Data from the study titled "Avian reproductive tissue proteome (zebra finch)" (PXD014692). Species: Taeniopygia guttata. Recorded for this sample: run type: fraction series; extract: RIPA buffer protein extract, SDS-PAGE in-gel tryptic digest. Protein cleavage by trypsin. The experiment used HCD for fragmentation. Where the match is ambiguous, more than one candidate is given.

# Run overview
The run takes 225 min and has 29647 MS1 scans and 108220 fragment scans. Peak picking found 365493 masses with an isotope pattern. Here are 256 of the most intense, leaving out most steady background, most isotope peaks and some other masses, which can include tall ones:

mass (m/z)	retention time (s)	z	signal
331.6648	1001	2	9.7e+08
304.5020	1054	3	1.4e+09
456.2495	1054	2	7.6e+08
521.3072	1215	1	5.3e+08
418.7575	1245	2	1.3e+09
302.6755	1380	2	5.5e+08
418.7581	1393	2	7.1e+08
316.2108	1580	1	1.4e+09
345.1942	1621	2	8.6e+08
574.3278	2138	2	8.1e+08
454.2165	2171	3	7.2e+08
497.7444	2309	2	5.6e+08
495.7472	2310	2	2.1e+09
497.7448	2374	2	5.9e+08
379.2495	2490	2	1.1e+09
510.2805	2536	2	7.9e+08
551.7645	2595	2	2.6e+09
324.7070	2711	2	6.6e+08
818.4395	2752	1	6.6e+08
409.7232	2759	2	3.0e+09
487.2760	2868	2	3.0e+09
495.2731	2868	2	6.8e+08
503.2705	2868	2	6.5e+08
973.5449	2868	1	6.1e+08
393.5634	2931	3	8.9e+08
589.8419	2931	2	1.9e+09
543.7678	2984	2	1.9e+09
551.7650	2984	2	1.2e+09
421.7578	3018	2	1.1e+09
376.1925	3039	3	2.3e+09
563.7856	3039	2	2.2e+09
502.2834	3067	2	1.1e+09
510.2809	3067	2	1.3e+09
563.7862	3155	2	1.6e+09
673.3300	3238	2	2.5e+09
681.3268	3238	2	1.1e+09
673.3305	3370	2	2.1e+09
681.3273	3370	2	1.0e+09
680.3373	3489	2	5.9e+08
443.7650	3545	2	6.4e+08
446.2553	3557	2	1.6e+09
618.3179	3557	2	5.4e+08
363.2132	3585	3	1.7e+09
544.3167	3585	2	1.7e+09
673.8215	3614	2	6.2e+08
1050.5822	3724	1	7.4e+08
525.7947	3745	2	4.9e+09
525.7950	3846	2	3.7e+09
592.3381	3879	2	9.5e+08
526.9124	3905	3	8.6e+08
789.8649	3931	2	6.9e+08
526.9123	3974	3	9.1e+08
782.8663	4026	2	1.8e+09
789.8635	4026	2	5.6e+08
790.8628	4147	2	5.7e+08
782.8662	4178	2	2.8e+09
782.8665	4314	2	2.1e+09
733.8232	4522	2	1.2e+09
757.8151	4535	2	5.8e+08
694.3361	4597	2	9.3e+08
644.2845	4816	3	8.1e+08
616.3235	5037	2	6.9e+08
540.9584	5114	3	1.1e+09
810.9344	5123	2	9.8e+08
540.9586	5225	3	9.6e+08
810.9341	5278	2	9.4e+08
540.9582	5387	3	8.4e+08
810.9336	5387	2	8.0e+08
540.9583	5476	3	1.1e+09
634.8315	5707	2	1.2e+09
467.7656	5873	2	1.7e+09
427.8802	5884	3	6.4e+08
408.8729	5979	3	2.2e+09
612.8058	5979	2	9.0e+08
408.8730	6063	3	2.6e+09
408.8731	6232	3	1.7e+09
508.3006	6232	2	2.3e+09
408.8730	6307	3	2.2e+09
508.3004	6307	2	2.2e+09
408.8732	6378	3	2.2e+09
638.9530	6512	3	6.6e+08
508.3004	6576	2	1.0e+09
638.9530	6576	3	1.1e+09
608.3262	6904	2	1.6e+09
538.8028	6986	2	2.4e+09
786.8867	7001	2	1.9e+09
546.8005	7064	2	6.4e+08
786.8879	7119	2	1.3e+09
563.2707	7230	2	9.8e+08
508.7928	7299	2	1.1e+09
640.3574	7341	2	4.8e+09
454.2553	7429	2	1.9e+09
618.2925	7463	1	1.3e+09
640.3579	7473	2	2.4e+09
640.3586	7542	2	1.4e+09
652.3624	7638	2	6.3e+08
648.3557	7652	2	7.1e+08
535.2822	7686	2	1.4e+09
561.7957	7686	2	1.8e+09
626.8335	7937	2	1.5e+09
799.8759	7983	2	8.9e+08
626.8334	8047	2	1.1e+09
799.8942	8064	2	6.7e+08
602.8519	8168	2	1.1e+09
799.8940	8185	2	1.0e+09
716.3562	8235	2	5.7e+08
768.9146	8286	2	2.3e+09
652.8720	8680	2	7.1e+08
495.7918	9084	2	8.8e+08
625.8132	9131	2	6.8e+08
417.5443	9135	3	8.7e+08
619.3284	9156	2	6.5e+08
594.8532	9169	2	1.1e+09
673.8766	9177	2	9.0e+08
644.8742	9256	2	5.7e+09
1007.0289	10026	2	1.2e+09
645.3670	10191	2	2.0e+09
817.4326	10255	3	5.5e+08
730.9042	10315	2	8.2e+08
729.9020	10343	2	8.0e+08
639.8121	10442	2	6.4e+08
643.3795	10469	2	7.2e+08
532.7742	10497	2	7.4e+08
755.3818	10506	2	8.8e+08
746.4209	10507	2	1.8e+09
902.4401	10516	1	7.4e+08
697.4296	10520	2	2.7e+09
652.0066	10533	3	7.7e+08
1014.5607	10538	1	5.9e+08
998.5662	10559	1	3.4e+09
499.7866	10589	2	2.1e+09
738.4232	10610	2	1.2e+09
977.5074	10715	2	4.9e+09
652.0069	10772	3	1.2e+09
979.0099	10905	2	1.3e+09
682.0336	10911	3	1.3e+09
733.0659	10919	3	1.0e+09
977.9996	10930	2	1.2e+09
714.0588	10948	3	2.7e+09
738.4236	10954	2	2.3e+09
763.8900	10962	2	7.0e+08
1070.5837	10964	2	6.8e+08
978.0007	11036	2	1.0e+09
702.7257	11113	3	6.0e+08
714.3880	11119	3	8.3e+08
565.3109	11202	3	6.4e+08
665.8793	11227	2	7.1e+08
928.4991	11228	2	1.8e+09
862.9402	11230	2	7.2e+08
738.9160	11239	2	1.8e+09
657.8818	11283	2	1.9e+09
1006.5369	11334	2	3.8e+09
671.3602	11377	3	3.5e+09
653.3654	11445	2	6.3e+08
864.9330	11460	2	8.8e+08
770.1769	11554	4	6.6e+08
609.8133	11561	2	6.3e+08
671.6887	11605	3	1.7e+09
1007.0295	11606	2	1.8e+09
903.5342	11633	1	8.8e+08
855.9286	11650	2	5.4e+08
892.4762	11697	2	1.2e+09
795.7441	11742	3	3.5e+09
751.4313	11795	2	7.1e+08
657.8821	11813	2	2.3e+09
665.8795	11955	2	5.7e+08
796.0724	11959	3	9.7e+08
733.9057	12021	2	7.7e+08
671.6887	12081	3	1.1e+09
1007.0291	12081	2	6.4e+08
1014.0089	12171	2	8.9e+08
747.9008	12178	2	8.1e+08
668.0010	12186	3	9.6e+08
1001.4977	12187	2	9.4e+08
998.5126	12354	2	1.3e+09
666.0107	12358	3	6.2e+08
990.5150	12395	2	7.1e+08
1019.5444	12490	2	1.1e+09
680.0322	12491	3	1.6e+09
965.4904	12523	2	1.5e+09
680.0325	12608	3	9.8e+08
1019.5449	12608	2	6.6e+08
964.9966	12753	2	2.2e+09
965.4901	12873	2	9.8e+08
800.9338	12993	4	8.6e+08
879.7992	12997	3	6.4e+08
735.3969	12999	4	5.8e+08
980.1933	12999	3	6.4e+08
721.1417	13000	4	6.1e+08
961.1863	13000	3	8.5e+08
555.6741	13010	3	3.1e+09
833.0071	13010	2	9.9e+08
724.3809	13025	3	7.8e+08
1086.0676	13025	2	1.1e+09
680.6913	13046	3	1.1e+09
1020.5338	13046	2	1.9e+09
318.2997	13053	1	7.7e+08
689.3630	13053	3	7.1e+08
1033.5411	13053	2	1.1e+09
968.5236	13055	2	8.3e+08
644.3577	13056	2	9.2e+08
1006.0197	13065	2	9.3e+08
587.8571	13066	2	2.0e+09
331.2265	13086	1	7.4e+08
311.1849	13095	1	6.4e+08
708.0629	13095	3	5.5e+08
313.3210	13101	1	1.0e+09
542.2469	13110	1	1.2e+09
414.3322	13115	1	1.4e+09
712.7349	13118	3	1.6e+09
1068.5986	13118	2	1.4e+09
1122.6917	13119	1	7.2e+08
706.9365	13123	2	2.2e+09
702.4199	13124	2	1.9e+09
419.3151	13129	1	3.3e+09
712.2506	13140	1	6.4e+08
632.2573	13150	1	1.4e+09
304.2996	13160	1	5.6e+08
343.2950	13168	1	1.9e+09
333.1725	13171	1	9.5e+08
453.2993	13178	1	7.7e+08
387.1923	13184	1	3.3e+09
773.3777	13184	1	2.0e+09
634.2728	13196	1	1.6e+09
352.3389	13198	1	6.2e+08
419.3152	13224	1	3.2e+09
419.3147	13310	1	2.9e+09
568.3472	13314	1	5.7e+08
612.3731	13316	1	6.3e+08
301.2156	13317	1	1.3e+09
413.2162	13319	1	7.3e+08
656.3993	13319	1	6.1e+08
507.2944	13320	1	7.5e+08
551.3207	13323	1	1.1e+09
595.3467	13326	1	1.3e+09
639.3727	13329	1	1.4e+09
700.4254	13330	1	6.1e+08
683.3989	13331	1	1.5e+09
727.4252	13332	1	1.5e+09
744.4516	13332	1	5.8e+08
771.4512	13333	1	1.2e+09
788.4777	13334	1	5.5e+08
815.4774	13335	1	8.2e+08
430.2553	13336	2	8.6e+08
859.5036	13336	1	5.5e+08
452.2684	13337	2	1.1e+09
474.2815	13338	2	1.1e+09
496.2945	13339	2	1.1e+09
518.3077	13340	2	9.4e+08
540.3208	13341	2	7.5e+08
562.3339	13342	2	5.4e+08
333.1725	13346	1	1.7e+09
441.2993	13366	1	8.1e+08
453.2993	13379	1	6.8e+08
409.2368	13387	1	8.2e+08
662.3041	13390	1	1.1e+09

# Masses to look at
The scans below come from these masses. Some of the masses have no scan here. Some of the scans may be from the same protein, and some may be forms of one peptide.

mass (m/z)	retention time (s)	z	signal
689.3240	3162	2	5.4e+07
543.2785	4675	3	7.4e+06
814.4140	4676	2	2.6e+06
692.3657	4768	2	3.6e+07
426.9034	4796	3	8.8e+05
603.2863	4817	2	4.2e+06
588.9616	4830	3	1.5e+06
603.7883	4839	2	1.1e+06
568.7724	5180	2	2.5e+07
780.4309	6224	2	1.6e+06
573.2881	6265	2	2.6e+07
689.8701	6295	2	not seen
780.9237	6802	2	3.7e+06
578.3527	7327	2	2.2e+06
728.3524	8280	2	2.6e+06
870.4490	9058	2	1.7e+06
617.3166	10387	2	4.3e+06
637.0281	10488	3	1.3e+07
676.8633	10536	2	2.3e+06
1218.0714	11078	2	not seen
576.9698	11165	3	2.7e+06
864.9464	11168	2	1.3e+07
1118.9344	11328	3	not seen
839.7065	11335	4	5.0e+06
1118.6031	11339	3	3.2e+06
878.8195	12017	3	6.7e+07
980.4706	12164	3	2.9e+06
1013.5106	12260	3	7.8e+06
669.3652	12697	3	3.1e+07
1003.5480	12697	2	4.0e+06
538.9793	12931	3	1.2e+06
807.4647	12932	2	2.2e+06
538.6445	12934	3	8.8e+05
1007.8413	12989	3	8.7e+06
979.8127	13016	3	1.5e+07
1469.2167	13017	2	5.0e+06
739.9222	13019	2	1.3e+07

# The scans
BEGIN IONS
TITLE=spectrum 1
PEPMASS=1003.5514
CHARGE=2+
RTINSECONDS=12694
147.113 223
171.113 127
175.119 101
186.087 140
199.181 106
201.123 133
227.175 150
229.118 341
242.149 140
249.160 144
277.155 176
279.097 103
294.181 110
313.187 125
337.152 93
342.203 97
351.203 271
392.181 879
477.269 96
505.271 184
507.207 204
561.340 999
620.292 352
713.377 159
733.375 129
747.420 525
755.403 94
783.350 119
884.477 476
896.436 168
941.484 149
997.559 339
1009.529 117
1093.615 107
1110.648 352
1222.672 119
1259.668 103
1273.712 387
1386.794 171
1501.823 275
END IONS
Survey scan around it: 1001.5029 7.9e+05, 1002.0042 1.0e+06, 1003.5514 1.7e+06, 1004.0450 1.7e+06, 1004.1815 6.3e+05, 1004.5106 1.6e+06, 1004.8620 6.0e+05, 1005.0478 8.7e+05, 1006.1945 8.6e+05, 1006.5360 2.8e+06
Ions assigned: 147.113 is y1, 294.181 is y2, 351.203 is y3, 561.340 is y5, 747.420 is y6, 884.477 is y7, 997.559 is y8, 1110.648 is y9, 1273.712 is y10, 1386.794 is y11, 1501.823 is y12, 229.118 is b2, 392.181 is b3, 505.271 is b4, 620.292 is b5, 733.375 is b6, 896.436 is b7, 1009.529 is b8, 1259.668 is b10, 277.155 is y2-NH3, 1093.615 is y9-NH3, 201.123 is a2, 477.269 is a4, 171.113 is int LG, 199.181 is int LI-CO, 227.175 is int LI, 279.097 is int DY, 342.203 is int LDL, 507.207 is int DYLD
Proposed sequence: LDYLDLYLIHWPLGFK
Confidence: 0.90
Competing matches: none found

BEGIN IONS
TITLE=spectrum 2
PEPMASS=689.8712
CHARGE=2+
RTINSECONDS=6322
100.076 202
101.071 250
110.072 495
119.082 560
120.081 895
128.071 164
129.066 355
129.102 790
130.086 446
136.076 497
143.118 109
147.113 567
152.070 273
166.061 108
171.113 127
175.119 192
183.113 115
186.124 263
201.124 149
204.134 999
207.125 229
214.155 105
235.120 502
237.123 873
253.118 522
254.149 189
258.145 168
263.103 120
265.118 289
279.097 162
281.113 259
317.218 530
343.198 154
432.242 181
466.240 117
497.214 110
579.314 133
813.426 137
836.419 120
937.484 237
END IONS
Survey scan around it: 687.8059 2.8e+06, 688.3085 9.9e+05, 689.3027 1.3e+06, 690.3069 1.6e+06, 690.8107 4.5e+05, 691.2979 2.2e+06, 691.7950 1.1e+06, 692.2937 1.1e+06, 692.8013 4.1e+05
Ions assigned: 175.119 is y1, 466.240 is y4, 836.419 is y8, 937.484 is y9, 201.124 is b2, 343.198 is b4, 183.113 is b2-H2O, 254.149 is b3-H2O, 136.076 is immonium Y
Proposed sequence: VTAAVTAAIDAGYR
Confidence: 0.90
Competing matches: none found

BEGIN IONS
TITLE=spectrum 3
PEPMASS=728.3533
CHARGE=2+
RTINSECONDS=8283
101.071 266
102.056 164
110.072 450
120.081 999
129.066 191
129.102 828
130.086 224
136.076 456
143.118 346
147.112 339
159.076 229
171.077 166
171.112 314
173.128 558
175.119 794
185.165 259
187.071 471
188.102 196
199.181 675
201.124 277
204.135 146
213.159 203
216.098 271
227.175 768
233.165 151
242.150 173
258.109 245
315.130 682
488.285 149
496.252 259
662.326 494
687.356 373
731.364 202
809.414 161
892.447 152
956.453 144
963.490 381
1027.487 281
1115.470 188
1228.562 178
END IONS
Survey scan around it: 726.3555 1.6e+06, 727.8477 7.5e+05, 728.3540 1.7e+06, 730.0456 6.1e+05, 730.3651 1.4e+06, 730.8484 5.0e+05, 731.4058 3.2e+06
Ions assigned: 175.119 is y1, 496.252 is y4, 809.414 is y7, 956.453 is y8, 1027.487 is y9, 187.071 is b2, 258.109 is b3, 315.130 is b4, 892.447 is y8-CH4SO, 963.490 is y9-CH4SO, 159.076 is a2, 242.150 is int AGI, 102.056 is immonium E, 136.076 is immonium Y
Proposed sequence: DAAGIAM(ox)EAISYAR isolated at M+1
Confidence: 0.99
Competing matches: none found

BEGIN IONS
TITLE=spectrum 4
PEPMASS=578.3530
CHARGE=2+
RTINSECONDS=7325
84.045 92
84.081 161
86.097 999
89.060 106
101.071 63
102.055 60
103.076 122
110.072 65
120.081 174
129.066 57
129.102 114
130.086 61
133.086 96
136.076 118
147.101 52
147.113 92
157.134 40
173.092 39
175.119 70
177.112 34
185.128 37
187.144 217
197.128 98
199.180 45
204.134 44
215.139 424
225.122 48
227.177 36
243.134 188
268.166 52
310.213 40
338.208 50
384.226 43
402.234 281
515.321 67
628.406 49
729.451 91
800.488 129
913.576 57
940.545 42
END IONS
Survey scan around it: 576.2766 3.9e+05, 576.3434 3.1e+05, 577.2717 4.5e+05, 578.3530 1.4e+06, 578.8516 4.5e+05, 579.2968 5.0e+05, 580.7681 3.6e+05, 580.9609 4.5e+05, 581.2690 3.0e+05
Ions assigned: 147.113 is y1, 402.234 is y4, 515.321 is y5, 628.406 is y6, 729.451 is y7, 800.488 is y8, 913.576 is y9, 243.134 is b2, 129.102 is y1-H2O, 130.086 is y1-NH3, 384.226 is y4-H2O, 225.122 is b2-H2O, 338.208 is b3-H2O, 102.055 is a1, 215.139 is a2, 157.134 is int IA-CO, 173.092 is int AT, 185.128 is int IA, 199.180 is int II-CO, 227.177 is int II, 84.045 is immonium E-H2O, 84.081 is immonium K-NH3, 86.097 is immonium L/I
Proposed sequence: EIIATLLPSAK
Confidence: 0.99
Competing matches: none found

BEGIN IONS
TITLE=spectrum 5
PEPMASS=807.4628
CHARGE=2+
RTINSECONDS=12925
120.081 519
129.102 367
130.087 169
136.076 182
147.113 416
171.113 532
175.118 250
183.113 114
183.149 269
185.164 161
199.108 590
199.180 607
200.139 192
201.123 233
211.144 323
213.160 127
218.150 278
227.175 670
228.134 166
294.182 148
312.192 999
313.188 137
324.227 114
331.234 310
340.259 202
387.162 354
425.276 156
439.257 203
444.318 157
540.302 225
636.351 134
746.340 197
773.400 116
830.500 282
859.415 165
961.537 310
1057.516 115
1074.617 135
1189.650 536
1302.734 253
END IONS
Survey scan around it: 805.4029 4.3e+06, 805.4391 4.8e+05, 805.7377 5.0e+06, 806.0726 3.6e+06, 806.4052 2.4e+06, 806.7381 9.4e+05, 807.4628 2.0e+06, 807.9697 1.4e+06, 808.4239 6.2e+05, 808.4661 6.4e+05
Ions assigned: 147.113 is y1, 218.150 is y2, 331.234 is y3, 444.318 is y4, 830.500 is y8, 961.537 is y9, 1074.617 is y10, 1189.650 is y11, 1302.734 is y12, 199.108 is b2, 312.192 is b3, 425.276 is b4, 540.302 is b5, 1057.516 is b10, 129.102 is y1-H2O, 130.087 is y1-NH3, 200.139 is y2-H2O, 201.123 is y2-NH3, 294.182 is b3-H2O, 171.113 is a2, 183.149 is int PL-CO, 199.180 is int LI-CO, 211.144 is int PL, 227.175 is int LI, 324.227 is int PLI, 340.259 is int LIL, 439.257 is int PLID
Proposed sequence: TPLIDLMSDALILAK
Confidence: 0.99
Competing matches: none found

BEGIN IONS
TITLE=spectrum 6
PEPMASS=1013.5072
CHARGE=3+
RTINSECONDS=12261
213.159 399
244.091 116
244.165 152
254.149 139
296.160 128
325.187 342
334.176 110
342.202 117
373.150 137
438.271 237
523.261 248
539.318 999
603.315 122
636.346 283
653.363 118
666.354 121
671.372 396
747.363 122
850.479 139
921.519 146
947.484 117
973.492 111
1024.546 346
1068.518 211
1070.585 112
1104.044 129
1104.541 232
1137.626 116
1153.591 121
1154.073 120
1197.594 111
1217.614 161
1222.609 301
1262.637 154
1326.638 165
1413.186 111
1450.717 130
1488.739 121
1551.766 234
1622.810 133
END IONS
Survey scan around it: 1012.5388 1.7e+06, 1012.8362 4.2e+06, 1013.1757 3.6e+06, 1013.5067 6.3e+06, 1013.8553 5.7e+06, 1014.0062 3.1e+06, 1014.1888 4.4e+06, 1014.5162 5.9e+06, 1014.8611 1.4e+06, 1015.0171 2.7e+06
Ions assigned: 523.261 is y4, 636.346 is y5, 850.479 is y7, 921.519 is y8, 1197.594 is y10, 1326.638 is y11, 1104.044 is y18²⁺, 1153.591 is y19²⁺, 1217.614 is y20²⁺, 213.159 is b2, 342.202 is b3, 603.315 is b5, 1262.637 is y11-CH4SO, 1104.541 is y18²⁺ isotope
Proposed sequence: IVENFQVFDFELTKEEM(ox)ATILSFNR isolated at M+2
Confidence: 0.85
Competing matches: none found

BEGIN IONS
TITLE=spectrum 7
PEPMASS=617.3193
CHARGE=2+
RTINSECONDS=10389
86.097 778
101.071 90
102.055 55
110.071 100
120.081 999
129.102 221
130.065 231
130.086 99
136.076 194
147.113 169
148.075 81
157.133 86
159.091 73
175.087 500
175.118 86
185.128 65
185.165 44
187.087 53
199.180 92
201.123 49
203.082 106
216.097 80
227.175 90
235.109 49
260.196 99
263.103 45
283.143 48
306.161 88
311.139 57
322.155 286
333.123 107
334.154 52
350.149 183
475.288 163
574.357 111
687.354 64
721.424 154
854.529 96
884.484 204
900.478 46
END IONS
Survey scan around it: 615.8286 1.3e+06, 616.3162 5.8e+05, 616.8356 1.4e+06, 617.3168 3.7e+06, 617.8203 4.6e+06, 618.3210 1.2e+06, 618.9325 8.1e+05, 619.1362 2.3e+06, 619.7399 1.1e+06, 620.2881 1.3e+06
Ions assigned: 147.113 is y1, 260.196 is y2, 475.288 is y4, 574.357 is y5, 721.424 is y6, 884.484 is y7, 350.149 is b2, 129.102 is y1-H2O, 130.086 is y1-NH3, 322.155 is a2, 216.097 is int SQ, 283.143 is int YF-CO, 311.139 is int YF, 86.097 is immonium L/I, 101.071 is immonium Q, 120.081 is immonium F, 136.076 is immonium Y, 159.091 is immonium W
Proposed sequence: FW(ox)YFVSQLK
Confidence: 0.75
Competing matches: none found

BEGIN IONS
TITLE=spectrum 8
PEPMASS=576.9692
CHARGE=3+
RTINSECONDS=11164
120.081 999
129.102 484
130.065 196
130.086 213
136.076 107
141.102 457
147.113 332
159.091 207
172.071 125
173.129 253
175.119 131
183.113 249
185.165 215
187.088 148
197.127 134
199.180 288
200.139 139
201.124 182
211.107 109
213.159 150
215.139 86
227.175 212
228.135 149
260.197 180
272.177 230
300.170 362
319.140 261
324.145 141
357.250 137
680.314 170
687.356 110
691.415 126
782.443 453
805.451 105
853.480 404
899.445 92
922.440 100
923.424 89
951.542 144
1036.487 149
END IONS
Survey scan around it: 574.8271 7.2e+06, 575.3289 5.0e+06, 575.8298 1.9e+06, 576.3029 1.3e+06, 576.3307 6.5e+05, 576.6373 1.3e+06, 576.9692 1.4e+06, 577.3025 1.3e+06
Ions assigned: 147.113 is y1, 899.445 is y7, 213.159 is b2, 129.102 is y1-H2O, 130.086 is y1-NH3, 185.165 is a2, 120.081 is immonium F
Proposed sequence: IVENFQVFDFELTK
Confidence: 0.60
Competing matches: none found

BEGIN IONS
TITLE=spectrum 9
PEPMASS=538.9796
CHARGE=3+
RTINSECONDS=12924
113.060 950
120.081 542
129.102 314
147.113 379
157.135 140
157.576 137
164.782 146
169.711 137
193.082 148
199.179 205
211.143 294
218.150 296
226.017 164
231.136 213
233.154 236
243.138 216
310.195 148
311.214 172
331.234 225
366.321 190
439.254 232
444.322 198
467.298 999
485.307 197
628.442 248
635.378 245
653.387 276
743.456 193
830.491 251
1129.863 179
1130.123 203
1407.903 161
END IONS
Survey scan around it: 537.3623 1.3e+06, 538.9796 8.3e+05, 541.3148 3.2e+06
Ions assigned: 147.113 is y1, 218.150 is y2, 331.234 is y3, 444.322 is y4, 628.442 is y6, 743.456 is y7, 830.491 is y8, 653.387 is b6, 129.102 is y1-H2O, 635.378 is b6-H2O, 439.254 is int PLID
Proposed sequence: TPLIDLMSDALILAK isolated at M+1
Confidence: 0.99
Competing matches: none found

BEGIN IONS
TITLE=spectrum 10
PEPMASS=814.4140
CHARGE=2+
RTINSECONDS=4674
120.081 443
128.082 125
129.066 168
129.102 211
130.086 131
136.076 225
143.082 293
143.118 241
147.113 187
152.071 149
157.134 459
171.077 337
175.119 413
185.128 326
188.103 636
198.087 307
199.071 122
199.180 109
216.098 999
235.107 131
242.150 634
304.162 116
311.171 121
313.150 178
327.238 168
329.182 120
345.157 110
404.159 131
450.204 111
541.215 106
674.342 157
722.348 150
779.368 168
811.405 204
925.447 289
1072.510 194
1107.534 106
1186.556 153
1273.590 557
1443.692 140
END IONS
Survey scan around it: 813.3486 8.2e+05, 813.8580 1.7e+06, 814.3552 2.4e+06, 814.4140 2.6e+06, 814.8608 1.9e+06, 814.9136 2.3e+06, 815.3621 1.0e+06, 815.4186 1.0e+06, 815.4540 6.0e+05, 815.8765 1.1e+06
Ions assigned: 175.119 is y1, 304.162 is y2, 674.342 is y5, 811.405 is y6, 925.447 is y7, 1072.510 is y8, 1186.556 is y9, 1273.590 is y10, 1443.692 is y12, 722.348 is y12²⁺, 185.128 is b2, 242.150 is b3, 157.134 is a2, 120.081 is immonium F
Proposed sequence: AIGISNFNHEQIER
Confidence: 0.99
Competing matches: none found

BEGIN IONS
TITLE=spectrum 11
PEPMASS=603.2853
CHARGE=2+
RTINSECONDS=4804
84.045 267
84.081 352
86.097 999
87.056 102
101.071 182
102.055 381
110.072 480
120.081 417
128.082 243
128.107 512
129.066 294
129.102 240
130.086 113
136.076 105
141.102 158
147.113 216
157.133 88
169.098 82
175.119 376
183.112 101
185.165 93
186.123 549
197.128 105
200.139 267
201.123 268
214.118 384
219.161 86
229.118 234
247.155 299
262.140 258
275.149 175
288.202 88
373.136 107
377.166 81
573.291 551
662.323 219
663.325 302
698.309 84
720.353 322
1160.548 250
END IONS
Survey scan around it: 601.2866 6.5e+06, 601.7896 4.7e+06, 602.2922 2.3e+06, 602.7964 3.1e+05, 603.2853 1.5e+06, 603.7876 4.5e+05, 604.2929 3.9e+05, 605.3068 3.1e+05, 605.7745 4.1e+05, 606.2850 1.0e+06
Ions assigned: 147.113 is y1, 262.140 is y2, 377.166 is y3, 573.291 is y5, 720.353 is y6, 129.066 is b2, 373.136 is b4, 129.102 is y1-H2O, 130.086 is y1-NH3, 101.071 is a2, 84.045 is immonium E-H2O, 84.081 is immonium K-NH3, 86.097 is immonium L/I, 102.055 is immonium E, 120.081 is immonium F
Proposed sequence: AGEDLFPVDDK
Confidence: 0.95
Competing matches: none found

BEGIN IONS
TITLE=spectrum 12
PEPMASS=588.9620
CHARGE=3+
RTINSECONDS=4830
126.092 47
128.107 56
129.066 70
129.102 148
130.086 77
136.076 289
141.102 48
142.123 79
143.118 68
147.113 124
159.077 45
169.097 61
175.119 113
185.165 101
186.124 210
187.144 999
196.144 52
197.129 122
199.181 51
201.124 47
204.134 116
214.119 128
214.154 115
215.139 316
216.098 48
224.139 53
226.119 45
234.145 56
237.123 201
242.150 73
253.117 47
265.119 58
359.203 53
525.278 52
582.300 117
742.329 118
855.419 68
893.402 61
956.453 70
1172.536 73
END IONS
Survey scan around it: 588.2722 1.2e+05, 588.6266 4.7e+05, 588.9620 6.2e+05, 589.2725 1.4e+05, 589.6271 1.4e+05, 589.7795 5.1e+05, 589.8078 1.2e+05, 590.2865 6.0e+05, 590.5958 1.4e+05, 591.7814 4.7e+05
Ions assigned: 147.113 is y1, 234.145 is y2, 525.278 is y5, 582.300 is y6, 742.329 is y7, 855.419 is y8, 956.453 is y9, 1172.536 is y11, 215.139 is b2, 129.102 is y1-H2O, 130.086 is y1-NH3, 197.129 is b2-H2O, 187.144 is a2, 237.123 is int TY-CO, 265.119 is int TY, 136.076 is immonium Y
Proposed sequence: TILTYSETLC(cam)GPGHSK isolated at M+1
Confidence: 0.99
Competing matches: none found

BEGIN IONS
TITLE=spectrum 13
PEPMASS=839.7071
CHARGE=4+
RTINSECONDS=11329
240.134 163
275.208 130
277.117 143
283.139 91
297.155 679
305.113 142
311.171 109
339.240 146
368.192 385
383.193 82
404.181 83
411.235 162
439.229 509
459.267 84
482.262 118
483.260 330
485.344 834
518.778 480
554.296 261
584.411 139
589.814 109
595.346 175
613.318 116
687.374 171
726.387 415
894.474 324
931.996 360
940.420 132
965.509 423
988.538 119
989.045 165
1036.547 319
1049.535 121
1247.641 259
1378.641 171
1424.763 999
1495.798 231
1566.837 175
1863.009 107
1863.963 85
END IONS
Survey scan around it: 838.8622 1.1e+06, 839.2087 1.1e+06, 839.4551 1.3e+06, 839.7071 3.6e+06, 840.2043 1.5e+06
Ions assigned: 1036.547 is y10, 518.778 is y10²⁺, 554.296 is y11²⁺, 589.814 is y12²⁺, 439.229 is b6-H2O
Proposed sequence: LGAAGSVPLMGLGTWKSPPGKVAAAVTAAIDAGYR isolated at M+2
Confidence: 0.30
Competing matches: none found

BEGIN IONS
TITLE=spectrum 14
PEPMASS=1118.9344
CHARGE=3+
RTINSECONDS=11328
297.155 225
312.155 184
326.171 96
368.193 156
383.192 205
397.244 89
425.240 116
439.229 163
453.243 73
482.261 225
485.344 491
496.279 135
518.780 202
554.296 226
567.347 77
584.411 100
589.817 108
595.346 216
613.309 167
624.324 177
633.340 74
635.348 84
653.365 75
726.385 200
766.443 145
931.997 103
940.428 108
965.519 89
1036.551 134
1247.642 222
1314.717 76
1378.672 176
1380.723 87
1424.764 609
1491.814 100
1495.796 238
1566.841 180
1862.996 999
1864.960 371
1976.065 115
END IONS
Ions assigned: 383.192 is y7²⁺, 1036.551 is y10, 518.780 is y10²⁺, 554.296 is y11²⁺, 589.817 is y12²⁺, 653.365 is b8, 766.443 is b9, 439.229 is b6-H2O, 635.348 is b8-H2O
Proposed sequence: LGAAGSVPLMGLGTWKSPPGKVAAAVTAAIDAGYR isolated at M+1
Confidence: 0.45
Competing matches: none found

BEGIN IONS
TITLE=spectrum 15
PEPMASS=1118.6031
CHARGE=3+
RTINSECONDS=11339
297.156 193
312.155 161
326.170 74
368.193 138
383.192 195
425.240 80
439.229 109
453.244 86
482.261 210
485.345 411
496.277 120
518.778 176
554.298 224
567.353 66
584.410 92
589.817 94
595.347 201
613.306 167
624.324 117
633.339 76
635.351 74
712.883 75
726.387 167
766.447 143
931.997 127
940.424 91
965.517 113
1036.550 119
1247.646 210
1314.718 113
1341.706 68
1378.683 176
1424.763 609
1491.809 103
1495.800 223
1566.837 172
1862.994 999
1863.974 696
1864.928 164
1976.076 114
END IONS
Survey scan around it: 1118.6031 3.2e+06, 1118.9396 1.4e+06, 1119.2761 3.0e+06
Ions assigned: 1036.550 is y10, 518.778 is y10²⁺, 554.298 is y11²⁺, 589.817 is y12²⁺, 766.447 is b9, 439.229 is b6-H2O, 635.351 is b8-H2O
Proposed sequence: LGAAGSVPLMGLGTWKSPPGKVAAAVTAAIDAGYR
Confidence: 0.60
Competing matches: none found

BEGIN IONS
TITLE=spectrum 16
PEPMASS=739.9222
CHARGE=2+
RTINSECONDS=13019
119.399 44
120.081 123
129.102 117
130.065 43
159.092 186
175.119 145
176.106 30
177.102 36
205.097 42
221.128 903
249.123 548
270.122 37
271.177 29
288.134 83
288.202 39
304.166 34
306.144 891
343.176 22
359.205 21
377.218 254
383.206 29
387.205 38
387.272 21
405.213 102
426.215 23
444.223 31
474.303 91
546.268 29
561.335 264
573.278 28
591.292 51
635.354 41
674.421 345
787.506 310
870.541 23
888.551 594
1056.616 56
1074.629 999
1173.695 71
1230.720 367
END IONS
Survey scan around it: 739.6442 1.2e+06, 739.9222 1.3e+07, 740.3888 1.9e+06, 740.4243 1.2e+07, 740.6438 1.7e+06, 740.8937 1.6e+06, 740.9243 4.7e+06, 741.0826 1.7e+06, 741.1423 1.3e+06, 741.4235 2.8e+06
Ions assigned: 175.119 is y1, 288.202 is y2, 387.272 is y3, 474.303 is y4, 561.335 is y5, 674.421 is y6, 787.506 is y7, 888.551 is y8, 1074.629 is y9, 1173.695 is y10, 1230.720 is y11, 249.123 is b2, 306.144 is b3, 405.213 is b4, 591.292 is b5, 271.177 is y2-NH3, 870.541 is y8-H2O, 1056.616 is y9-H2O, 288.134 is b3-H2O, 387.205 is b4-H2O, 573.278 is b5-H2O, 221.128 is a2, 377.218 is a4, 177.102 is int FG-CO, 205.097 is int FG, 304.166 is int FGV, 343.176 is int GVW, 444.223 is int GVWT, 120.081 is immonium F, 159.092 is immonium W
Proposed sequence: TFGVWTLLSSVIR
Confidence: 0.99
Competing matches: none found

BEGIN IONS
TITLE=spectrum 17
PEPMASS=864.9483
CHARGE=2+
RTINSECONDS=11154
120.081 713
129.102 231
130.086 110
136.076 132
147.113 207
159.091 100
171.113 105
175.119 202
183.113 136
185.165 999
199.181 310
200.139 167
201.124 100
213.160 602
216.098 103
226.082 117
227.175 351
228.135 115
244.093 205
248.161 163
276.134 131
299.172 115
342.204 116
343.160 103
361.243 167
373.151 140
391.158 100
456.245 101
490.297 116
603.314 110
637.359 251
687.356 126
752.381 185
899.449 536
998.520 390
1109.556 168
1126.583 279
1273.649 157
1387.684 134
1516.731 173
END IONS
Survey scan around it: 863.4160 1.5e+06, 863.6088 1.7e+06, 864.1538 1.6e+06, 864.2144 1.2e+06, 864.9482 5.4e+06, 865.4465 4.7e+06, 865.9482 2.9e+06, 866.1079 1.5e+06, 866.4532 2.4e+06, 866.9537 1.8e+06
Ions assigned: 147.113 is y1, 248.161 is y2, 361.243 is y3, 637.359 is y5, 752.381 is y6, 899.449 is y7, 998.520 is y8, 1126.583 is y9, 1273.649 is y10, 1387.684 is y11, 1516.731 is y12, 213.160 is b2, 342.204 is b3, 456.245 is b4, 603.314 is b5, 129.102 is y1-H2O, 130.086 is y1-NH3, 1109.556 is y9-NH3, 185.165 is a2, 200.139 is int QV-CO, 216.098 is int EN-CO, 226.082 is int EN-H2O, 228.135 is int QV, 244.093 is int EN, 276.134 is int FQ, 343.160 is int VEN, 373.151 is int ENF-H2O, 391.158 is int ENF, 120.081 is immonium F
Proposed sequence: IVENFQVFDFELTK
Confidence: 0.99
Competing matches: none found

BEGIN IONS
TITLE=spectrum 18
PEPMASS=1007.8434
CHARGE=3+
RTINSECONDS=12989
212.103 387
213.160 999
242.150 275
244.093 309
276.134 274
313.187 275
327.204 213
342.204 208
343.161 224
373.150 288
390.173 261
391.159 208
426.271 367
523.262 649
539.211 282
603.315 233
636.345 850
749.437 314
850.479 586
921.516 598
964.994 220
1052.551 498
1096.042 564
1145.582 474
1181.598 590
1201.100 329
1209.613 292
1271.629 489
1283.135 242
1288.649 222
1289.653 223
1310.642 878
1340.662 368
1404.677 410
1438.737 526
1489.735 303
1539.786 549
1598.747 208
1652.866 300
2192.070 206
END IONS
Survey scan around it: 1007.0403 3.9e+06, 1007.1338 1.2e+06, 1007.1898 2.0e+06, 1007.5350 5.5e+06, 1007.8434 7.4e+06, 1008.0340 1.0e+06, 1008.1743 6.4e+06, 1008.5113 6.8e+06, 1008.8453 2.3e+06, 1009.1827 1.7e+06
Ions assigned: 523.262 is y4, 636.345 is y5, 749.437 is y6, 850.479 is y7, 921.516 is y8, 1052.551 is y9, 1181.598 is y10, 1310.642 is y11, 1438.737 is y12, 1539.786 is y13, 1652.866 is y14, 964.994 is y16²⁺, 1096.042 is y18²⁺, 1145.582 is y19²⁺, 1209.613 is y20²⁺, 1283.135 is y21²⁺, 1404.677 is y23²⁺, 213.160 is b2, 342.204 is b3, 603.315 is b5, 1201.100 is y20-NH3²⁺, 244.093 is int EN, 276.134 is int FQ, 343.161 is int VEN, 373.150 is int ENF-H2O, 391.159 is int ENF, 539.211 is int FDFE
Proposed sequence: IVENFQVFDFELTKEEMATILSFNR isolated at M+1
Confidence: 0.99
Competing matches: none found

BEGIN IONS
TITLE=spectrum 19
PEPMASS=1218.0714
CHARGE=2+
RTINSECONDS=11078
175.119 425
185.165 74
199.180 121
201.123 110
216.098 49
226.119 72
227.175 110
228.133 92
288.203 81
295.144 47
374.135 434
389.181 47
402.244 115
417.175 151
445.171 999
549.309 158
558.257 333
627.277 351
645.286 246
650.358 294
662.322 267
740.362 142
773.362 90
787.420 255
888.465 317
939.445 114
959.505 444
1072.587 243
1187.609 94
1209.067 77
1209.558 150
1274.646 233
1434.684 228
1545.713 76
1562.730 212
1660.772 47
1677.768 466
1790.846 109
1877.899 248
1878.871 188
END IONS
Ions assigned: 175.119 is y1, 288.203 is y2, 402.244 is y3, 549.309 is y4, 650.358 is y5, 787.420 is y6, 888.465 is y7, 959.505 is y8, 1072.587 is y9, 1187.609 is y10, 1274.646 is y11, 1434.684 is y12, 1562.730 is y13, 1677.768 is y14, 1790.846 is y15, 1877.899 is y16, 939.445 is y16²⁺, 374.135 is b3, 445.171 is b4, 558.257 is b5, 645.286 is b6, 1545.713 is y13-NH3, 773.362 is y13-NH3²⁺, 627.277 is b6-H2O, 740.362 is b7-H2O, 417.175 is a4, 1209.067 is p-H2O²⁺, 1209.558 is p-NH3²⁺, 201.123 is int LS, 228.133 is int NI
Proposed sequence: (pyro)-QDFALSIDQC(cam)SDIATHTFNIR
Confidence: 0.99
Competing matches: none found

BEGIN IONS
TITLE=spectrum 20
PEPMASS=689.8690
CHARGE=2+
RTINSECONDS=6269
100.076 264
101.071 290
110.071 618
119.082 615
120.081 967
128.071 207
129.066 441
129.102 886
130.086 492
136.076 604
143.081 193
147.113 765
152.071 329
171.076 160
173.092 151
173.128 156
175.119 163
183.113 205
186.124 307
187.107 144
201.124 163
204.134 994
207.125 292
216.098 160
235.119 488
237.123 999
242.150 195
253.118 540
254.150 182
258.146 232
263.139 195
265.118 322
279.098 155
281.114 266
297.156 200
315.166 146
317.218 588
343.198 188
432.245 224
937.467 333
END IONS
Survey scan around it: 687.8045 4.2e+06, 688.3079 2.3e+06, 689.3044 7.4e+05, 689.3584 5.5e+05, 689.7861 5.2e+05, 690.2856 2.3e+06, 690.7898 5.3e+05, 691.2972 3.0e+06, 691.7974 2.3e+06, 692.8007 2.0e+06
The same precursor as scan 2. The peaks in common include that scan's b2, b4, y1 and y9.
Ions assigned: 175.119 is y1, 937.467 is y9, 201.124 is b2, 343.198 is b4, 183.113 is b2-H2O, 254.150 is b3-H2O, 173.128 is a2, 136.076 is immonium Y
Proposed sequence: VTAAVTAAIDAGYR
Confidence: 0.90
Competing matches: none found

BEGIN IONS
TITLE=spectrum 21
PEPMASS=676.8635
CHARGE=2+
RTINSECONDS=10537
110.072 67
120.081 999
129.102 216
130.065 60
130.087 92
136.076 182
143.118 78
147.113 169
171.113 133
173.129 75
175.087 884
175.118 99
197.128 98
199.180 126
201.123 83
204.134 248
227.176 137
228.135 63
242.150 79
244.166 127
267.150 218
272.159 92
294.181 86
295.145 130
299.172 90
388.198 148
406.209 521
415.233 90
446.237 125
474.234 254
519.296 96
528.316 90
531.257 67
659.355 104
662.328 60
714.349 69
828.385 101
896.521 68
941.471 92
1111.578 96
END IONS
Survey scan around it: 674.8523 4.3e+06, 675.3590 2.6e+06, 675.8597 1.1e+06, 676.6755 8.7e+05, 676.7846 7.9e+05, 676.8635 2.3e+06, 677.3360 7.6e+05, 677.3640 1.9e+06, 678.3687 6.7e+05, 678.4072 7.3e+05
Ions assigned: 147.113 is y1, 294.181 is y2, 714.349 is y6, 828.385 is y7, 941.471 is y8, 1111.578 is y10, 242.150 is b3, 299.172 is b4, 129.102 is y1-H2O, 130.087 is y1-NH3, 120.081 is immonium F
Proposed sequence: GALGLLNGTFDFK
Confidence: 0.99
Competing matches: none found

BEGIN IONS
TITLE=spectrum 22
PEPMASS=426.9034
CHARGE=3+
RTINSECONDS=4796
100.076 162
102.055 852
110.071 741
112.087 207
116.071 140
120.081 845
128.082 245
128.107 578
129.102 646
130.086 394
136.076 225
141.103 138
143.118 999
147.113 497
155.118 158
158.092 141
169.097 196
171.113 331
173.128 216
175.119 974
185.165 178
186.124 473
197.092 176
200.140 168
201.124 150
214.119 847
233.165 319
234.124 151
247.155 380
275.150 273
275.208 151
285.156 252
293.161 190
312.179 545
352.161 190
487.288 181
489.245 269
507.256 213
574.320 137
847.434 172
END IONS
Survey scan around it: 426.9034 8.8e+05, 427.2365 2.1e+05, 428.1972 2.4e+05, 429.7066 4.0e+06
Ions assigned: no assignments
Proposed sequence: no reliable match

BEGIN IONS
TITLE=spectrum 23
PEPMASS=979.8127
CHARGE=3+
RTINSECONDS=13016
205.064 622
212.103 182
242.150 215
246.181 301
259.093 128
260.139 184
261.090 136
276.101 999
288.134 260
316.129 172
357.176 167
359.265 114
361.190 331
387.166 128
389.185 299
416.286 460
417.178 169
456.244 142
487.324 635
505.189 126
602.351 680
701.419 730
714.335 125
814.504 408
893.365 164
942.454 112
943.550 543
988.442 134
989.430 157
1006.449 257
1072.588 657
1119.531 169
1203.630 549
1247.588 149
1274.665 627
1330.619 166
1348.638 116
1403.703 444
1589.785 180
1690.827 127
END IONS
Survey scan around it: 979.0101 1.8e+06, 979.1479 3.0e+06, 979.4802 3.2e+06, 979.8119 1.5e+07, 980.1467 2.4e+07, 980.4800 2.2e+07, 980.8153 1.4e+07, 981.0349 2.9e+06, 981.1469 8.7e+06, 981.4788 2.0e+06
Ions assigned: 246.181 is y2, 359.265 is y3, 416.286 is y4, 487.324 is y5, 602.351 is y6, 701.419 is y7, 814.504 is y8, 943.550 is y9, 1072.588 is y10, 1203.630 is y11, 1274.665 is y12, 1403.703 is y13, 1589.785 is y14, 1690.827 is y15, 205.064 is b2, 276.101 is b3, 389.185 is b4, 893.365 is b9, 1006.449 is b10, 1119.531 is b11, 1247.588 is b12, 1348.638 is b13, 212.103 is b3-CH4SO, 942.454 is b10-CH4SO, 988.442 is b10-H2O, 989.430 is b10-NH3, 1330.619 is b13-H2O, 361.190 is a4, 242.150 is int LQ, 259.093 is int EE, 260.139 is int TW-CO, 261.090 is int ME, 288.134 is int TW, 316.129 is int WE, 357.176 is int DAGL, 387.166 is int WEA, 417.178 is int TWE
Proposed sequence: GM(ox)AISSNTDILQTWEAMEELVDAGLVK
Confidence: 0.99
Competing matches: none found

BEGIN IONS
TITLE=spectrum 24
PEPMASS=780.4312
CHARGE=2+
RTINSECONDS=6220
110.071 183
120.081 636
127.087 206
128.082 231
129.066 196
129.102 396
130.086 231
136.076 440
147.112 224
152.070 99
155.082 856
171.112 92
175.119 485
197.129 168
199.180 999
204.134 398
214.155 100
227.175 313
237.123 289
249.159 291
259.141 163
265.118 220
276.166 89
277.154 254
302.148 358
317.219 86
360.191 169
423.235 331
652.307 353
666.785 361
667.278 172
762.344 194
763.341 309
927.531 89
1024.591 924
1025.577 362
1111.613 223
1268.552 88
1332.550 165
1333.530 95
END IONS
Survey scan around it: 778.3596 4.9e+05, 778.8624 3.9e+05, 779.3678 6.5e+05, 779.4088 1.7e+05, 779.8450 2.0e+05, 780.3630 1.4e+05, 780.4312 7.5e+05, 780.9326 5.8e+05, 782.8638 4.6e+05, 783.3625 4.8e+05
Ions assigned: 175.119 is y1, 927.531 is y9, 1024.591 is y10, 1111.613 is y11, 277.154 is b2, 259.141 is b2-H2O, 360.191 is b3-H2O, 249.159 is a2, 136.076 is immonium Y
Proposed sequence: LYTASPGLVNGLQAR
Confidence: 0.90
Competing matches: none found

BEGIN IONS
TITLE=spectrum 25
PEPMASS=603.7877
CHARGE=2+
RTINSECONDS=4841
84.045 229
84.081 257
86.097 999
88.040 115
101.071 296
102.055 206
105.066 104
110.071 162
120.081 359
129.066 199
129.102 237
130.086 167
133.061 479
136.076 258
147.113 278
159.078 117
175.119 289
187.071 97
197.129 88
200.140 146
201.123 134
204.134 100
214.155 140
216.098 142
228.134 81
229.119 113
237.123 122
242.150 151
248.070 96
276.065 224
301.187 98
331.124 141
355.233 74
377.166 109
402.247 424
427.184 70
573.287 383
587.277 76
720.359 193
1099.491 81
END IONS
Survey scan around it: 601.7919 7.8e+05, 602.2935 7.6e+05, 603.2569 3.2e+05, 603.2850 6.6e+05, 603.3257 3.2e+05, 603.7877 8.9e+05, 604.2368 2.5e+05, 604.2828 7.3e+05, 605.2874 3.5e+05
Ions assigned: 147.113 is y1, 377.166 is y3, 573.287 is y5, 720.359 is y6, 129.066 is b2, 129.102 is y1-H2O, 130.086 is y1-NH3, 101.071 is a2, 427.184 is int PVDD, 84.045 is immonium E-H2O, 84.081 is immonium K-NH3, 86.097 is immonium L/I, 88.040 is immonium D, 102.055 is immonium E, 120.081 is immonium F
Proposed sequence: AGEDLFPVDDK isolated at M+1
Confidence: 0.99
Competing matches: none found

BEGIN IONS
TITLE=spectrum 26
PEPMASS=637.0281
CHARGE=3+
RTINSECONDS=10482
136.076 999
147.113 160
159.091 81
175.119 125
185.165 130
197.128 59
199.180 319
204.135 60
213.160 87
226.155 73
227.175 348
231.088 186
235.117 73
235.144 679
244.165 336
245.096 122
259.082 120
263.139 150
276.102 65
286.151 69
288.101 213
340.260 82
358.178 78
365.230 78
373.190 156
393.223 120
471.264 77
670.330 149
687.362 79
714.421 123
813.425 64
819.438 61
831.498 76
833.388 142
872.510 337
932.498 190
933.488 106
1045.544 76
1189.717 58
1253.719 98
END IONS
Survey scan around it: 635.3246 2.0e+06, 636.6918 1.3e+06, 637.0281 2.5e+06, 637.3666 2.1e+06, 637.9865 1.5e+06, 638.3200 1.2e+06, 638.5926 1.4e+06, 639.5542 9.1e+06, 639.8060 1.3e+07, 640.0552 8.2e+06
Ions assigned: 147.113 is y1, 244.165 is y2, 714.421 is y6, 1253.719 is y11, 263.139 is b2, 226.155 is y2-H2O, 1189.717 is y11-CH4SO, 235.144 is a2, 358.178 is int IPM(ox), 393.223 is int AAIH, 471.264 is int IPM(ox)L, 136.076 is immonium Y
Proposed sequence: YVAAIHPSLEIPM(ox)LIPK isolated at M+1
Confidence: 0.80
Competing matches: none found

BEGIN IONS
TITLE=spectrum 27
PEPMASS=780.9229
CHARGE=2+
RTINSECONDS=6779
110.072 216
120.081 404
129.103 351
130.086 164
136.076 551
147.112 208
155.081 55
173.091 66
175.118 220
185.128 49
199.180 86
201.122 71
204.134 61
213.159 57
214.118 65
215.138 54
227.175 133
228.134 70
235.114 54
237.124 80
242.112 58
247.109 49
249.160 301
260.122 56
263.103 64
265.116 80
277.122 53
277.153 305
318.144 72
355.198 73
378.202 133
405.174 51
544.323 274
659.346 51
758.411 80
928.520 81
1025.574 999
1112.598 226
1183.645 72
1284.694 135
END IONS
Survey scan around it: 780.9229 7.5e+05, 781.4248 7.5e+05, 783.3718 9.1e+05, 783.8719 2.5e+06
Compared with scan 24, the neutral mass is about 0.98 Da heavier. The peaks in common include scan 24's b2 and y1. Shifted by that mass: scan 24's y9 to 928.520, y10 to 1025.574, y11 to 1112.598.
Ions assigned: 175.118 is y1, 544.323 is y5, 659.346 is y6, 758.411 is y7, 928.520 is y9, 1025.574 is y10, 1112.598 is y11, 1183.645 is y12, 1284.694 is y13, 277.153 is b2, 378.202 is b3, 249.160 is a2, 155.081 is int PG, 173.091 is int TA, 213.159 is int LV, 237.124 is int YT-CO, 242.112 is int SPG, 247.109 is int YT-H2O, 260.122 is int TAS, 265.116 is int YT, 355.198 is int SPGL, 136.076 is immonium Y
Proposed sequence: LYTASPGLVN(deam)GLQAR
Confidence: 0.98
Competing matches: none found

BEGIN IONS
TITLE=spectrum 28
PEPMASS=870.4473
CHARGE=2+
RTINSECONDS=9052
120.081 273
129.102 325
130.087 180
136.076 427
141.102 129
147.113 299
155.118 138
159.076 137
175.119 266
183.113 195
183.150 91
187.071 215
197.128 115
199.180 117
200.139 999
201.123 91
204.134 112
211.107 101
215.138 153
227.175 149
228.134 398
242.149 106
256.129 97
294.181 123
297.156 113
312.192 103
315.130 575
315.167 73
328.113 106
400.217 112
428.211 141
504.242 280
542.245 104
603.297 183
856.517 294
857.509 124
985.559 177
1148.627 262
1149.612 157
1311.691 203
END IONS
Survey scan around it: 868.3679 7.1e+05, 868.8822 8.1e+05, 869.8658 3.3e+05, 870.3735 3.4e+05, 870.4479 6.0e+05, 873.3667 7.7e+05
Ions assigned: 147.113 is y1, 856.517 is y8, 985.559 is y9, 1148.627 is y10, 1311.691 is y11, 187.071 is b2, 315.130 is b3, 428.211 is b4, 129.102 is y1-H2O, 130.087 is y1-NH3, 159.076 is a2, 400.217 is a4, 136.076 is immonium Y
Proposed sequence: GEQLYYEGPVTLEIK isolated at M+1
Confidence: 0.99
Competing matches: none found

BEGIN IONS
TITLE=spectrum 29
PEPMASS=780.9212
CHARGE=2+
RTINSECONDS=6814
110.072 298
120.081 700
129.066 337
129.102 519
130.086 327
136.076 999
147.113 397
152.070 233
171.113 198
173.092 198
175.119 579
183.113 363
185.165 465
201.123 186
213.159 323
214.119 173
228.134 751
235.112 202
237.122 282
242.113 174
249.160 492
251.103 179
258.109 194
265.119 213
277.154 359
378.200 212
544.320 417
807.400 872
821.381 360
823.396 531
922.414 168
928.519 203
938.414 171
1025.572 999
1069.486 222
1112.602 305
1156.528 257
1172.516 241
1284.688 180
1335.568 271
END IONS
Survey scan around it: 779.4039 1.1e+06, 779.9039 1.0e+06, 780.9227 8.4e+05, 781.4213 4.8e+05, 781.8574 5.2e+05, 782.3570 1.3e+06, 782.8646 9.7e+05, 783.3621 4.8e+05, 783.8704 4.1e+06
The same precursor as scan 27. The peaks in common include that scan's b2, b3, y1, y5, y9, y10, y11 and y13.
Ions assigned: 175.119 is y1, 544.320 is y5, 928.519 is y9, 1025.572 is y10, 1112.602 is y11, 1284.688 is y13, 277.154 is b2, 378.200 is b3, 249.160 is a2, 242.113 is int SPG, 136.076 is immonium Y
Proposed sequence: LYTASPGLVN(deam)GLQAR
Confidence: 0.95
Competing matches: none found

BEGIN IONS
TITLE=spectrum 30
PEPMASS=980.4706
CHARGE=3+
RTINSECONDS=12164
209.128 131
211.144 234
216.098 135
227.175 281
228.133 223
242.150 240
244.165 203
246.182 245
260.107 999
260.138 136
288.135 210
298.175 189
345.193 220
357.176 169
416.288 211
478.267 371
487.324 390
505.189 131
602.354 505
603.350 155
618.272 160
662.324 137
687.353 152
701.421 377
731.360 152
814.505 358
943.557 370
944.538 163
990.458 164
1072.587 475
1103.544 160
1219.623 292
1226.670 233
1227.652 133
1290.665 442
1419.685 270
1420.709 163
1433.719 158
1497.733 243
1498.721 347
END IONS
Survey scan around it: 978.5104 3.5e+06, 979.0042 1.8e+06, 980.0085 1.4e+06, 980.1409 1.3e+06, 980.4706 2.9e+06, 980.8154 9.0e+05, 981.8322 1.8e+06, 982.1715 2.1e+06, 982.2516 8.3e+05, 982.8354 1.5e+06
Ions assigned: 246.182 is y2, 416.288 is y4, 487.324 is y5, 244.165 is y5²⁺, 602.354 is y6, 701.421 is y7, 814.505 is y8, 943.557 is y9, 1072.587 is y10, 1219.623 is y11, 1290.665 is y12, 260.107 is b3, 990.458 is b10, 1103.544 is b11, 1226.670 is y12-CH4SO, 216.098 is int NT, 227.175 is int IL, 242.150 is int AGL, 260.138 is int TW-CO, 288.135 is int TW, 357.176 is int DAGL
Proposed sequence: GMAISSNTDILQ(deam)TWEAM(ox)EELVDAGLVK isolated at M+1
Confidence: 0.50
Competing matches: GMAISSNTDILQTWEAM(ox)EELVDAGLVK isolated at M+2 (prob. 0.35)
A deamidated peptide is hard to tell from a heavier isotope of the unmodified one.

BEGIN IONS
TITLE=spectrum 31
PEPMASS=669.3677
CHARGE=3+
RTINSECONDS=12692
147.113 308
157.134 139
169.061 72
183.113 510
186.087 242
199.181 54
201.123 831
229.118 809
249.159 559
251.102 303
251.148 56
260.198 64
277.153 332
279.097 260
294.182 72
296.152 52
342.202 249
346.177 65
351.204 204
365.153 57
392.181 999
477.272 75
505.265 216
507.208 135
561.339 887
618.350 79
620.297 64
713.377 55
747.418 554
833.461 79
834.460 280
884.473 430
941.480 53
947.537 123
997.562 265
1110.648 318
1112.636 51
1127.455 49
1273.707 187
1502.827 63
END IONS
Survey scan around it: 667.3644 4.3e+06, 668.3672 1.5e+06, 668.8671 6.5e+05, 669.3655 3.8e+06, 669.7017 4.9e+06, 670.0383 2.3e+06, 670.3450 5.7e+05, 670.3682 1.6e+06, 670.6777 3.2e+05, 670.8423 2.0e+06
The same neutral mass as scan 1, in a different charge state and at about the same time. The peaks in common include scan 1's y2, y3, y5, y6, y7, y8, y9 and y10.
Ions assigned: 147.113 is y1, 294.182 is y2, 351.204 is y3, 561.339 is y5, 747.418 is y6, 884.473 is y7, 997.562 is y8, 1110.648 is y9, 1273.707 is y10, 229.118 is b2, 392.181 is b3, 505.265 is b4, 620.297 is b5, 277.153 is y2-NH3, 201.123 is a2, 477.272 is a4, 251.102 is int DY-CO, 251.148 is int IH, 279.097 is int DY, 342.202 is int LDL, 507.208 is int DYLD
Proposed sequence: LDYLDLYLIHWPLGFK
Confidence: 0.99
Competing matches: none found

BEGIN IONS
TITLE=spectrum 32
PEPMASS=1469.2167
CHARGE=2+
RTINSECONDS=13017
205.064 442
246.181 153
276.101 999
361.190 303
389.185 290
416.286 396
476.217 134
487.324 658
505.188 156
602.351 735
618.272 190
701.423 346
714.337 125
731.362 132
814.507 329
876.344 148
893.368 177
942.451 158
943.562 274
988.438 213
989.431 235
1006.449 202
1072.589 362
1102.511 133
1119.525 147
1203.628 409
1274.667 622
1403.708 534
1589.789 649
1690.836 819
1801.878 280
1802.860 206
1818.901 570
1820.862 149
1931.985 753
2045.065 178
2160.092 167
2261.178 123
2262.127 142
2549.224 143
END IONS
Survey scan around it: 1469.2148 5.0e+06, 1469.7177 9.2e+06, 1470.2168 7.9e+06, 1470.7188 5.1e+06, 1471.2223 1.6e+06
Same neutral mass as scan 23, at another charge and at about the same time. The peaks in common include that scan's y7, y8, y10, y11, y12, y13, y14 and y15.
Ions assigned: 246.181 is y2, 416.286 is y4, 487.324 is y5, 602.351 is y6, 701.423 is y7, 814.507 is y8, 1072.589 is y10, 1203.628 is y11, 1274.667 is y12, 1403.708 is y13, 1589.789 is y14, 1690.836 is y15, 1818.901 is y16, 1931.985 is y17, 2045.065 is y18, 2160.092 is y19, 2549.224 is y23, 205.064 is b2, 276.101 is b3, 389.185 is b4, 476.217 is b5, 893.368 is b9, 1006.449 is b10, 1119.525 is b11, 1801.878 is y16-NH3, 876.344 is b9-NH3, 942.451 is b10-CH4SO, 988.438 is b10-H2O, 989.431 is b10-NH3, 1102.511 is b11-NH3, 361.190 is a4
Proposed sequence: GM(ox)AISSNTDILQTWEAMEELVDAGLVK
Confidence: 0.99
Competing matches: none found

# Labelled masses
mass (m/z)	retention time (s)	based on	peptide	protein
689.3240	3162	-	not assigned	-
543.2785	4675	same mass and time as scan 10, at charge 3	AIGISNFNHEQIER	aldose reductase (A0A674H3T4)
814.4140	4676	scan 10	AIGISNFNHEQIER	aldose reductase (A0A674H3T4)
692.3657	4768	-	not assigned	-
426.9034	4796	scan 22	not assigned	-
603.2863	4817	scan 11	AGEDLFPVDDK	aldose reductase (A0A674H3T4)
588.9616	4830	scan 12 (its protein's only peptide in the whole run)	TILTYSETLC(cam)GPGHSK isolated at M+1	LY86 (rests on one peptide)
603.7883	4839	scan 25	AGEDLFPVDDK isolated at M+1	aldose reductase (A0A674H3T4)
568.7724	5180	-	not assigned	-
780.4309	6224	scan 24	LYTASPGLVNGLQAR	ERG28
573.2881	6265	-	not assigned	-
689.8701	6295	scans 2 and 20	VTAAVTAAIDAGYR	aldose reductase (A0A674H3T4)
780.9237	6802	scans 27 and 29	LYTASPGLVN(deam)GLQAR	ERG28
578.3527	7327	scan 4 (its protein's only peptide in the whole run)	EIIATLLPSAK	MOSPD1 (rests on one peptide)
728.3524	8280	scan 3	DAAGIAM(ox)EAISYAR isolated at M+1	SRPRA
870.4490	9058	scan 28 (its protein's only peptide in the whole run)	GEQLYYEGPVTLEIK isolated at M+1	LY86 (rests on one peptide)
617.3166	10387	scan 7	FW(ox)YFVSQLK (uncertain)	RPL18A, if the peptide is right
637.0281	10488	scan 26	YVAAIHPSLEIPM(ox)LIPK isolated at M+1 (uncertain)	PRPSAP2, if the peptide is right
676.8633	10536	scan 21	GALGLLNGTFDFK	SRPRA
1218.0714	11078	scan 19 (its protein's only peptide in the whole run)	(pyro)-QDFALSIDQC(cam)SDIATHTFNIR	LY86 (rests on one peptide)
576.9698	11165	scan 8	IVENFQVFDFELTK (uncertain)	aldose reductase (A0A674H3T4), if the peptide is right
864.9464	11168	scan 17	IVENFQVFDFELTK	aldose reductase (A0A674H3T4)
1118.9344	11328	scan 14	LGAAGSVPLMGLGTWKSPPGKVAAAVTAAIDAGYR isolated at M+1 (only a guess)	a variant or close relative of aldose reductase (A0A674H3T4), if the peptide is right
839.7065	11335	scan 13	LGAAGSVPLMGLGTWKSPPGKVAAAVTAAIDAGYR isolated at M+2 (only a guess)	a variant or close relative of aldose reductase (A0A674H3T4), if the peptide is right
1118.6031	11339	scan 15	LGAAGSVPLMGLGTWKSPPGKVAAAVTAAIDAGYR (uncertain)	a variant or close relative of aldose reductase (A0A674H3T4), if the peptide is right
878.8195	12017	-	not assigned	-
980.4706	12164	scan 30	GMAISSNTDILQ(deam)TWEAM(ox)EELVDAGLVK isolated at M+1 (uncertain)	aldose reductase (A0A674H3T4)
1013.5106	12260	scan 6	IVENFQVFDFELTKEEM(ox)ATILSFNR isolated at M+2	aldose reductase (A0A674H3T4)
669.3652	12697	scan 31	LDYLDLYLIHWPLGFK	aldose reductase (A0A674H3T4)
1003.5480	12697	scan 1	LDYLDLYLIHWPLGFK	aldose reductase (A0A674H3T4)
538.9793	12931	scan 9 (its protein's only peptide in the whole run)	TPLIDLMSDALILAK isolated at M+1	NMT1 (rests on one peptide)
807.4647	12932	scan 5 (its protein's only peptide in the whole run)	TPLIDLMSDALILAK	NMT1 (rests on one peptide)
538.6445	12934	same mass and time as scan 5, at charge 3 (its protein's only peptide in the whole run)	TPLIDLMSDALILAK	NMT1 (rests on one peptide)
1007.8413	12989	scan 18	IVENFQVFDFELTKEEMATILSFNR isolated at M+1	aldose reductase (A0A674H3T4)
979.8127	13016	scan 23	GM(ox)AISSNTDILQTWEAMEELVDAGLVK	aldose reductase (A0A674H3T4)
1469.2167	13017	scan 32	GM(ox)AISSNTDILQTWEAMEELVDAGLVK	aldose reductase (A0A674H3T4)
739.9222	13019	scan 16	TFGVWTLLSSVIR	ERG28

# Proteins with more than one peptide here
- Scans 1, 2, 6, 10, 11, 17, 18, 20, 23, 25, 30, 31 and 32: 7 peptides of aldose reductase (LOC100231722, A0A674H3T4). These scans cover residues 28-41, 102-169 and 268-292 of its 314 residues. Scans 8, 13, 14 and 15 may belong here too.
- Scans 3 and 21: 2 peptides of SRP receptor subunit alpha (SRPRA, H0YRD2). These scans cover residues 130-142 and 527-540 of its 668 residues.
- Scans 12, 19 and 28: 3 peptides of Lymphocyte antigen 86 (LY86, A0A674HBK5). These scans cover residues 44-64, 88-103 and 112-126 of its 161 residues.
- Scans 16, 24, 27 and 29: 2 peptides of Ergosterol biosynthesis 28 homolog (ERG28, A0A674H1W4). These scans cover residues 71-98 of its 174 residues.